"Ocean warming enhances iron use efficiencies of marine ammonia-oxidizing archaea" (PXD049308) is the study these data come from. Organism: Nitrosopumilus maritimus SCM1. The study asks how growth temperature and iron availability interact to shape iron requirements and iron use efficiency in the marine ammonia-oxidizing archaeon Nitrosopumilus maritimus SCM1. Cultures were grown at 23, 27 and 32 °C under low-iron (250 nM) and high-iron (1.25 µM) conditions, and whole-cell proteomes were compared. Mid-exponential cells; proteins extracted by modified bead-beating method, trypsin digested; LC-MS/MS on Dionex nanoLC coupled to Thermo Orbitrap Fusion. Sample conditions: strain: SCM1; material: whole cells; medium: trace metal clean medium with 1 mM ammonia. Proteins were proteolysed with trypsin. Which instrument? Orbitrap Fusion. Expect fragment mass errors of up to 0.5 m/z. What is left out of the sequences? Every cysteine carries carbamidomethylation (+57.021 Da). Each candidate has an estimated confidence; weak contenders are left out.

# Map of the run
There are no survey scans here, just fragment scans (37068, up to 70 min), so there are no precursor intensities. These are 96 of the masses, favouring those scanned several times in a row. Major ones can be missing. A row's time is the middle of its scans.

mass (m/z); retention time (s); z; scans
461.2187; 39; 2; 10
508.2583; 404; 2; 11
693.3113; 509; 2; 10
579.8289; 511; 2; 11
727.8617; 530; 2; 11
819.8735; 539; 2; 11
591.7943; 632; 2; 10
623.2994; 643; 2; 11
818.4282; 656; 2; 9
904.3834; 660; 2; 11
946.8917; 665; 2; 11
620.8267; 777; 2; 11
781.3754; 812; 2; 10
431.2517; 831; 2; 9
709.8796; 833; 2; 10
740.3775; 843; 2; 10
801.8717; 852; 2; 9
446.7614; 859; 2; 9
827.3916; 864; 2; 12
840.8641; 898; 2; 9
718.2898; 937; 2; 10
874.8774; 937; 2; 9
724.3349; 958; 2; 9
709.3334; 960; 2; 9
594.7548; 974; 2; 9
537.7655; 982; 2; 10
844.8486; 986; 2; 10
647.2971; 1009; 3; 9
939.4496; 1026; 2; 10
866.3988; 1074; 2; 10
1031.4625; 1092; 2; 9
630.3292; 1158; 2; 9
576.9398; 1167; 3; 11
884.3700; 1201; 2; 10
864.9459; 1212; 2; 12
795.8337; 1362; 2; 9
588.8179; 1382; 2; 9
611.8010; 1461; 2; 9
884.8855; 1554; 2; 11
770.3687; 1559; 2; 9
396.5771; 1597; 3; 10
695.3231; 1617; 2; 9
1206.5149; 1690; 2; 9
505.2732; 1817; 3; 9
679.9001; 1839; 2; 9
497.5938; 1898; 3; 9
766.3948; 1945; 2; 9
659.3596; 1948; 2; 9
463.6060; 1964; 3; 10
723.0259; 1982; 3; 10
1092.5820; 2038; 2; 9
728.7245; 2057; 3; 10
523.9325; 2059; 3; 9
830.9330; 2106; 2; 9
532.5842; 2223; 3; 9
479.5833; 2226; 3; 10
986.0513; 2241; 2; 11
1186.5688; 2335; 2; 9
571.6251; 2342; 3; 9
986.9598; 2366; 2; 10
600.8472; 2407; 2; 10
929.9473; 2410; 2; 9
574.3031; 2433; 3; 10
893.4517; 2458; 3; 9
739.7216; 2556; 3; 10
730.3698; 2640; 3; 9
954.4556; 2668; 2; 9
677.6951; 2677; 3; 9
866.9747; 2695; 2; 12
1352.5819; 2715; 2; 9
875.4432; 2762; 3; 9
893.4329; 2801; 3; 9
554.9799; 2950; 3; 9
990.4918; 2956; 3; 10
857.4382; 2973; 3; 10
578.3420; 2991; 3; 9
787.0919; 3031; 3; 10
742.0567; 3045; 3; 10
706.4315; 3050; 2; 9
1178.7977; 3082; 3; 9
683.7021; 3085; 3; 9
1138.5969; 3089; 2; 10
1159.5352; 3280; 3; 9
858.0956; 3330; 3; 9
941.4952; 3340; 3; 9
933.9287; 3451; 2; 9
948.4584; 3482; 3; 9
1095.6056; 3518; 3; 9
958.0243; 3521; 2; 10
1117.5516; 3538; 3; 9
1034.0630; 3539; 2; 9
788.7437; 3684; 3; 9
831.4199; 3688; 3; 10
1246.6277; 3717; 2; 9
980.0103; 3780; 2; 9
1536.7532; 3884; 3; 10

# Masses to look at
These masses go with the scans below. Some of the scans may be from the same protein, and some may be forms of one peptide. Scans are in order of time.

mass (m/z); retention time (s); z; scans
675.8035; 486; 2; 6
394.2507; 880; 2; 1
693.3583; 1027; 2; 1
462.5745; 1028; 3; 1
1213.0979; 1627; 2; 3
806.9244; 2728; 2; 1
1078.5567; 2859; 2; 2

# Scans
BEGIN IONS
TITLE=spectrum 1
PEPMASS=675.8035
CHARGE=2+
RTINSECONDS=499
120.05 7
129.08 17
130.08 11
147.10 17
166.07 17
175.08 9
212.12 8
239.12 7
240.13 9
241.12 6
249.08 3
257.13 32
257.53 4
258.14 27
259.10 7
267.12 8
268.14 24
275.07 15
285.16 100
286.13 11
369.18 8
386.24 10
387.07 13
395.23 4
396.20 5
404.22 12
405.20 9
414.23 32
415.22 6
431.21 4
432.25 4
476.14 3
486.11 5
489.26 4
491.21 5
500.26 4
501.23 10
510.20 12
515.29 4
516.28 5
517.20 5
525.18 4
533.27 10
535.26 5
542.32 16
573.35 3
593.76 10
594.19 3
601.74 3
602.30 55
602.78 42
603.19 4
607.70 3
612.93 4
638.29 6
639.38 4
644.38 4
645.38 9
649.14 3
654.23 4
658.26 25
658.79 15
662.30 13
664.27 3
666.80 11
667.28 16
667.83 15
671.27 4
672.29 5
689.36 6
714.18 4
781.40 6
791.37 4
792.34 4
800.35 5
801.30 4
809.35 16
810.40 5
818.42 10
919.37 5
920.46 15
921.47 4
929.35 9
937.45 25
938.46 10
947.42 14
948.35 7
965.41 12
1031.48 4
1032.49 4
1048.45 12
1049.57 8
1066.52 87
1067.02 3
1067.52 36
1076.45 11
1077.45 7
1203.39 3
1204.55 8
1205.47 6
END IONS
Peptide: FHEQFEEEQK - very strong, 99%
From: Proton-translocating NADH-quinone oxidoreductase, chain M (Nmar_0284, A9A3Z6)
Peaks accounted for:
147.10 y1
257.13 a2
267.12 b2-H2O
268.14 b2-NH3
275.07 y2
285.16 b2
386.24 a3 or y3-H2O
396.20 b3-H2O
404.22 y3
414.23 b3
415.22 b3 iso1
515.29 y4-H2O
516.28 y4-NH3
525.18 b4-NH3
533.27 y4
542.32 b4
602.30 y9^2
644.38 y5-H2O
662.30 y5
666.80 prec-H2O^2
671.27 b5-H2O
672.29 b5-NH3
689.36 b5
791.37 y6-H2O
792.34 y6-NH3
800.35 b6-H2O
809.35 y6
810.40 y6 iso1
818.42 b6
920.46 y7-NH3
921.47 y7-NH3 iso1
929.35 b7-H2O
937.45 y7
938.46 y7 iso1
947.42 b7
948.35 b7 iso1
1048.45 y8-H2O or a8
1066.52 y8
1076.45 b8
1077.45 b8 iso1
1204.55 b9
1205.47 b9 iso1

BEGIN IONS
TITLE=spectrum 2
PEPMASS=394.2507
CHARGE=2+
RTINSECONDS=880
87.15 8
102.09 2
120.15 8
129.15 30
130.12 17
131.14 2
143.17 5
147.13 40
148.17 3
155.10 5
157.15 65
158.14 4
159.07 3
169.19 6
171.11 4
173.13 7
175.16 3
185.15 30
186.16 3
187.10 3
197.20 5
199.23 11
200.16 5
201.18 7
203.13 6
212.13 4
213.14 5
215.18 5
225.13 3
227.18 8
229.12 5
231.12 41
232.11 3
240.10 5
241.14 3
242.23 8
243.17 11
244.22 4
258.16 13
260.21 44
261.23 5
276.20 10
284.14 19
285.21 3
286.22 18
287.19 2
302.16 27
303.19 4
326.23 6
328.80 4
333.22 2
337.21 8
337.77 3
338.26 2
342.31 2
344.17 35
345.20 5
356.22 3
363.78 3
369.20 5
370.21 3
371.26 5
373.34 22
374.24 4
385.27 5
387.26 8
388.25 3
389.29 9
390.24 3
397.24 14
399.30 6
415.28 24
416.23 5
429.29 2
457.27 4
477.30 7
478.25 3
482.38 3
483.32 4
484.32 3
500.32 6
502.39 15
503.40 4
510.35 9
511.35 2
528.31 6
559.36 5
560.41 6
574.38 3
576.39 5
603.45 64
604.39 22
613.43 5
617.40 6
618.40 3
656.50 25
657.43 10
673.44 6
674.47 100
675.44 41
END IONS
Peptide: LATEILK - very strong, 99%
From: Small ribosomal subunit protein eS19 (rps19e, A9A642)
Peaks accounted for:
129.15 y1-H2O
147.13 y1
157.15 a2
185.15 b2
242.23 y2-H2O
258.16 a3
260.21 y2
286.22 b3
302.16 y5^2
373.34 y3
374.24 y3 iso1
397.24 b4-H2O
415.28 b4
416.23 b4 iso1
502.39 y4
503.40 y4 iso1
510.35 b5-H2O
511.35 b5-H2O iso1
528.31 b5
603.45 y5
604.39 y5 iso1
656.50 y6-H2O
674.47 y6
675.44 y6 iso1

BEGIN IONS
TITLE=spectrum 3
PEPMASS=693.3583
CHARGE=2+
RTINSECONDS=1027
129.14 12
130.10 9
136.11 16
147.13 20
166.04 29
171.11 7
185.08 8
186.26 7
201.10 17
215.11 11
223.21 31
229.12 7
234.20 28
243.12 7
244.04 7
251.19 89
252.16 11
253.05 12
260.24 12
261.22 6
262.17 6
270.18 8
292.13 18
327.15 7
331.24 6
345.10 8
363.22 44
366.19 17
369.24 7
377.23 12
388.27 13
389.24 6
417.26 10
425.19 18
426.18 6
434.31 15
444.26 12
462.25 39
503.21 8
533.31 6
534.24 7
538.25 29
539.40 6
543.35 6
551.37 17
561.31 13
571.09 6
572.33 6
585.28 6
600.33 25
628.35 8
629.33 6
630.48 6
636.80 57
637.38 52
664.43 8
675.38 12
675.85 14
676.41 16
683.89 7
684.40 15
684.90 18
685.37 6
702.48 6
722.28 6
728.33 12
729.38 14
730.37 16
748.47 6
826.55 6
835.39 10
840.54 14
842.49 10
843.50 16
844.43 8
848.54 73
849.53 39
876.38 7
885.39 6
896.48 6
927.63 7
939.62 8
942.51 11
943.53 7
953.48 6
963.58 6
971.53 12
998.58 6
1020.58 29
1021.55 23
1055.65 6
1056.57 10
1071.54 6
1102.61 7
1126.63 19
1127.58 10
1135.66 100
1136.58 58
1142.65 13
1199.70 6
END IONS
Peptide: LHDGDPSIYGAIK - very strong, 99%
From: Precorrin-4 C11-methyltransferase (Nmar_0059, A9A550)
Peaks accounted for:
129.14 y1-H2O
136.11 imm Y
147.13 y1
223.21 a2
243.12 y2-NH3
251.19 b2
260.24 y2
331.24 y3
366.19 b3
388.27 y4
533.31 y5-H2O
534.24 y5-NH3
538.25 b5
539.40 b5 iso1
551.37 y5
636.80 y12^2
664.43 y6
684.40 prec-H2O^2
722.28 b7
835.39 b8
848.54 y8
849.53 y8 iso1
963.58 y9
998.58 b9
1020.58 y10
1021.55 y10 iso1
1055.65 b10
1126.63 b11
1127.58 b11 iso1
1135.66 y11
1136.58 y11 iso1

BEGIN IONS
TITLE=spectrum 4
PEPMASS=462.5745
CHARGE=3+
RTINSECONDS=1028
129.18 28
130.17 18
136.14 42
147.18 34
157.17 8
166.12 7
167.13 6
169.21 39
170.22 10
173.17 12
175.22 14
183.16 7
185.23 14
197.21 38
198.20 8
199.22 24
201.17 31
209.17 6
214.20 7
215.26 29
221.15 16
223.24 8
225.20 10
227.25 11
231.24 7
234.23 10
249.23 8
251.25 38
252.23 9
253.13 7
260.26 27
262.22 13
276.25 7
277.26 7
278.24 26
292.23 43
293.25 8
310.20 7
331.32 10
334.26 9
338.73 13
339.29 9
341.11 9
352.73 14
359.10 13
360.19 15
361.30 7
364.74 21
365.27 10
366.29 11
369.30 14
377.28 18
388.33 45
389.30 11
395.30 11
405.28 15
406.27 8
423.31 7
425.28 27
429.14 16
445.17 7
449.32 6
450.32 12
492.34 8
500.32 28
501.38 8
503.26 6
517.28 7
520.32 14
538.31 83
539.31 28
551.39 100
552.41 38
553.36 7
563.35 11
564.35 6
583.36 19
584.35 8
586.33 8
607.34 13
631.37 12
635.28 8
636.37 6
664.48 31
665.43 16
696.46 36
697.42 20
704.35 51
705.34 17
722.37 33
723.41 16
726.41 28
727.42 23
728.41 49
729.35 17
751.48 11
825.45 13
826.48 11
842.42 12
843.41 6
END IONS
The same neutral mass as scan 3, in a different charge state and at about the same time. Recurring here: scan 3's b5, b7, y1, y2, y3, y4, y5 and y6.
Peptide: LHDGDPSIYGAIK - very strong, 99%
From: Precorrin-4 C11-methyltransferase (Nmar_0059, A9A550)
Peaks accounted for:
129.18 y1-H2O
136.14 imm Y
147.18 y1
223.24 a2
251.25 b2
260.26 y2
276.25 y5^2
331.32 y3
366.29 b3
388.33 y4
389.30 y4 iso1
395.30 a4
405.28 b4-H2O
423.31 b4
520.32 b5-H2O
538.31 b5
539.31 b5 iso1
551.39 y5
552.41 y5 iso1
635.28 b6
664.48 y6
665.43 y6 iso1
722.37 b7
723.41 b7 iso1
751.48 y7

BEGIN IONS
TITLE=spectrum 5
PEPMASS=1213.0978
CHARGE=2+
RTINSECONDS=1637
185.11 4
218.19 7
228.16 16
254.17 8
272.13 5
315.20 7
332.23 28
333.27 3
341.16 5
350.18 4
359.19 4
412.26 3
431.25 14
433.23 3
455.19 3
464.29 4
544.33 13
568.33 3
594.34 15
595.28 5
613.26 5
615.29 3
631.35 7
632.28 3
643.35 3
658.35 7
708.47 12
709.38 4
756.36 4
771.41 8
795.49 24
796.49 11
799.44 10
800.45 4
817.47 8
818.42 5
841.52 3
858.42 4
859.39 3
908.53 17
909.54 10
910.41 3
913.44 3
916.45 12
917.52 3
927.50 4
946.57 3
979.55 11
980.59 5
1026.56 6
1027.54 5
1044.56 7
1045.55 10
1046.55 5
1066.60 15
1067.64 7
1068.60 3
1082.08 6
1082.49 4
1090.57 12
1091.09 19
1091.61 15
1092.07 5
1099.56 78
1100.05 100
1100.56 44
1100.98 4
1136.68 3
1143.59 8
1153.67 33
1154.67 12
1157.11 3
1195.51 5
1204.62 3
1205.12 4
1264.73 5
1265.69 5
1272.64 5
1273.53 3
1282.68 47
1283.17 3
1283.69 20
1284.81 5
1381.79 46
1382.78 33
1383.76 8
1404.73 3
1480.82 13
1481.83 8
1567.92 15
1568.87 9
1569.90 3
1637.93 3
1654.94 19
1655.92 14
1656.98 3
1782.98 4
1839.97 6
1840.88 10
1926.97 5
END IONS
Peptide: INPSSSGQSSVVESSALSNYVNAK - very strong, 99%
From: Proton-translocating NADH-quinone oxidoreductase, chain M (Nmar_0284, A9A3Z6)
Peaks accounted for:
218.19 y2
228.16 b2
315.20 y3-NH3
332.23 y3
412.26 b4
431.25 y4
568.33 b6-H2O
594.34 y5
595.28 y5 iso1
615.29 a7
643.35 b7
708.47 y6
709.38 y6 iso1
771.41 b8
795.49 y7
796.49 y7 iso1
841.52 b9-NH3
858.42 b9
908.53 y8
909.54 y8 iso1
927.50 b10-H2O
979.55 y9
980.59 y9 iso1
1026.56 b11-H2O
1044.56 b11
1066.60 y10
1067.64 y10 iso1
1090.57 y22-H2O^2
1099.56 y22^2
1136.68 y11-NH3
1143.59 b12
1153.67 y11
1154.67 y11 iso1
1264.73 y12-H2O
1265.69 y12-NH3
1272.64 b13
1273.53 b13 iso1
1282.68 y12
1381.79 y13
1382.78 y13 iso1
1480.82 y14
1481.83 y14 iso1
1567.92 y15
1568.87 y15 iso1
1637.93 y16-NH3
1654.94 y16
1655.92 y16 iso1
1782.98 y17
1839.97 y18
1926.97 y19

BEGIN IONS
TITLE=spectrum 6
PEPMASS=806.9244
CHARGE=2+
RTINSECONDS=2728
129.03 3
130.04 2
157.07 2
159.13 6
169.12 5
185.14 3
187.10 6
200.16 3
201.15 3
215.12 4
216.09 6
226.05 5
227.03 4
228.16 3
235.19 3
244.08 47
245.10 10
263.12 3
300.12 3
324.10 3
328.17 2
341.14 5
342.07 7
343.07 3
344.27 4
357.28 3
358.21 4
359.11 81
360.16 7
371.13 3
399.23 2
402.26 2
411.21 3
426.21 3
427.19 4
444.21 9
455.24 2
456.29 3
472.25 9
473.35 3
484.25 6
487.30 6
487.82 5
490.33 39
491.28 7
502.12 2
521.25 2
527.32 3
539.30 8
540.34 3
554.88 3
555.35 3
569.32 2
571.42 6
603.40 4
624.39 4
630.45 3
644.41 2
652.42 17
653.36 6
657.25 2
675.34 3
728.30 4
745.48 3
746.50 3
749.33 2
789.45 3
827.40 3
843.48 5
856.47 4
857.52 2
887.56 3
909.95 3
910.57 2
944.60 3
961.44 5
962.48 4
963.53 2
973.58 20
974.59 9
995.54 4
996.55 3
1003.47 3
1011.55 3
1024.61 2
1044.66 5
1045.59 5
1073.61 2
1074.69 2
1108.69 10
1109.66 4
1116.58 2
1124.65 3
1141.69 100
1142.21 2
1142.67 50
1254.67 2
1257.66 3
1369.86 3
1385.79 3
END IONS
Peptide: NEDIPAPSWIPFVK - very strong, 99%
From: Small ribosomal subunit protein eS19 (rps19e, A9A642)
Peaks accounted for:
159.13 imm W
216.09 a2
226.05 b2-H2O
244.08 b2
341.14 b3-H2O
342.07 b3-NH3
359.11 b3
360.16 b3 iso1
444.21 a4
455.24 b4-NH3
472.25 b4
490.33 y4
491.28 y4 iso1
569.32 b5
603.40 y5
789.45 y6
973.58 y8
974.59 y8 iso1
1044.66 y9
1124.65 y10-NH3
1141.69 y10
1254.67 y11
1369.86 y12

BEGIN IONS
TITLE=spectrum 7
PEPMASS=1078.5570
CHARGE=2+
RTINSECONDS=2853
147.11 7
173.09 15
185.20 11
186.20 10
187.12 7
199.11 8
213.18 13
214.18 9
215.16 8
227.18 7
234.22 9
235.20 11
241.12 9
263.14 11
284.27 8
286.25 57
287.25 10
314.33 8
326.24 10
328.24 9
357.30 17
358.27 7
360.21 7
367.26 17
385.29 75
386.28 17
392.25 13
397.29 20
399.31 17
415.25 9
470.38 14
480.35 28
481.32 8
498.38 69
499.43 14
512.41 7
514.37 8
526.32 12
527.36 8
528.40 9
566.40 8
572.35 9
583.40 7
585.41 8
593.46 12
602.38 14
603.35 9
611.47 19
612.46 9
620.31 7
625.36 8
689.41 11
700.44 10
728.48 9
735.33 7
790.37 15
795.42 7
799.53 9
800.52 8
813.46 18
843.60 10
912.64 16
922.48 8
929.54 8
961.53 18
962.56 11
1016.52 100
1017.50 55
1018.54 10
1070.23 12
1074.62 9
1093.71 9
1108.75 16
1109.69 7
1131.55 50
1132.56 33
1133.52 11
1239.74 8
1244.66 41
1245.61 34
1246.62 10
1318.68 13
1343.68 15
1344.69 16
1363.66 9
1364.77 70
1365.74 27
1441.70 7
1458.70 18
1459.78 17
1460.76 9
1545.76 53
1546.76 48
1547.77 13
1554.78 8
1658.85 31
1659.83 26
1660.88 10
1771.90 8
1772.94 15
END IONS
Peptide: TAIVIISDVIDPETYEYSK - very strong, 99%
From: Precorrin-4 C11-methyltransferase (Nmar_0059, A9A550)
Peaks accounted for:
147.11 y1
173.09 b2
234.22 y2
286.25 b3
357.30 a4
367.26 b4-H2O
385.29 b4
386.28 b4 iso1
397.29 y3
470.38 a5
480.35 b5-H2O
498.38 b5
499.43 b5 iso1
526.32 y4
566.40 y9^2
583.40 a6
593.46 b6-H2O
611.47 b6
612.46 b6 iso1
689.41 y5
790.37 y6
795.42 b8-H2O
813.46 b8
912.64 b9
1016.52 y8
1017.50 y8 iso1
1131.55 y9
1132.56 y9 iso1
1244.66 y10
1245.61 y10 iso1
1343.68 y11
1344.69 y11 iso1
1441.70 y12-NH3
1458.70 y12
1459.78 y12 iso1
1545.76 y13
1546.76 y13 iso1
1658.85 y14
1659.83 y14 iso1
1771.90 y15

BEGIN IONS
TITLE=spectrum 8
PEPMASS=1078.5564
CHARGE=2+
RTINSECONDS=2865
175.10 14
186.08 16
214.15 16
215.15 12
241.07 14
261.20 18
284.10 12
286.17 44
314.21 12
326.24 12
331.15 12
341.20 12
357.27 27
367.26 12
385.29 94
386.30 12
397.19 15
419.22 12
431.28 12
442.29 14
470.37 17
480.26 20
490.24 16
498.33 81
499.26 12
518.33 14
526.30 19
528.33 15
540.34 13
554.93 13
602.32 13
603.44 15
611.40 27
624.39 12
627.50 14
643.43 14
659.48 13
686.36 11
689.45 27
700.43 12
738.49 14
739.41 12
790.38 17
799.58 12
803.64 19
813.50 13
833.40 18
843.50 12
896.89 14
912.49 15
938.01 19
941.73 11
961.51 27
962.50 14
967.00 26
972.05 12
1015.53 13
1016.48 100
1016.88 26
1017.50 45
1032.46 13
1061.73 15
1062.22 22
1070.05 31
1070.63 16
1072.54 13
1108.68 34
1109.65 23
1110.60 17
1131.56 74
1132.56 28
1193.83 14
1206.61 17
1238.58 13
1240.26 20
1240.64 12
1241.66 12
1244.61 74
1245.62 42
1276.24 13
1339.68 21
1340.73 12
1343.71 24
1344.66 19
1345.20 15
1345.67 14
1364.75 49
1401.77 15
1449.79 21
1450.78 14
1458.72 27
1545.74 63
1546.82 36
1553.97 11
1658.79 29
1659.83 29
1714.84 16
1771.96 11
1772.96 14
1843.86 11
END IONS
Same precursor as scan 7 and at about the same time. Shared peaks include that scan's y8, y9, y10, y11, y12, y13, y14 and y15.
Peptide: TAIVIISDVIDPETYEYSK - very strong, 99%
From: Precorrin-4 C11-methyltransferase (Nmar_0059, A9A550)
Peaks accounted for:
286.17 b3
357.27 a4
367.26 b4-H2O
385.29 b4
386.30 b4 iso1
397.19 y3
470.37 a5
480.26 b5-H2O
498.33 b5
499.26 b5 iso1
526.30 y4
611.40 b6
689.45 y5
790.38 y6
813.50 b8
912.49 b9
1016.48 y8
1070.05 prec-H2O^2
1131.56 y9
1132.56 y9 iso1
1244.61 y10
1245.62 y10 iso1
1343.71 y11
1344.66 y11 iso1
1449.79 b14-H2O
1450.78 b14-H2O iso1
1458.72 y12
1545.74 y13
1546.82 y13 iso1
1658.79 y14
1659.83 y14 iso1
1771.96 y15
1772.96 y15 iso1

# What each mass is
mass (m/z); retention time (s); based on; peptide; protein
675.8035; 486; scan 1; FHEQFEEEQK; Proton-translocating NADH-quinone oxidoreductase, chain M (A9A3Z6)
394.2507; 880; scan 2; LATEILK; rps19e
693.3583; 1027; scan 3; LHDGDPSIYGAIK; Precorrin-4 C11-methyltransferase (A9A550)
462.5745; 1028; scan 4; LHDGDPSIYGAIK; Precorrin-4 C11-methyltransferase (A9A550)
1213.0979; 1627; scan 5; INPSSSGQSSVVESSALSNYVNAK; Proton-translocating NADH-quinone oxidoreductase, chain M (A9A3Z6)
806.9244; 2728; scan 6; NEDIPAPSWIPFVK; rps19e
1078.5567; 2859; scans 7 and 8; TAIVIISDVIDPETYEYSK; Precorrin-4 C11-methyltransferase (A9A550)

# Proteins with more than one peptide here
- Scans 1 and 5: 2 peptides of Proton-translocating NADH-quinone oxidoreductase, chain M (Nmar_0284, A9A3Z6). These scans cover residues 102-135 of its 517 residues.
- Scans 2 and 6: 2 peptides of Small ribosomal subunit protein eS19 (rps19e, A9A642). These scans cover residues 22-35 and 131-137 of its 150 residues.
- Scans 3, 4, 7 and 8: 2 peptides of Precorrin-4 C11-methyltransferase (Nmar_0059, A9A550). These scans cover residues 79-91 and 220-238 of its 256 residues.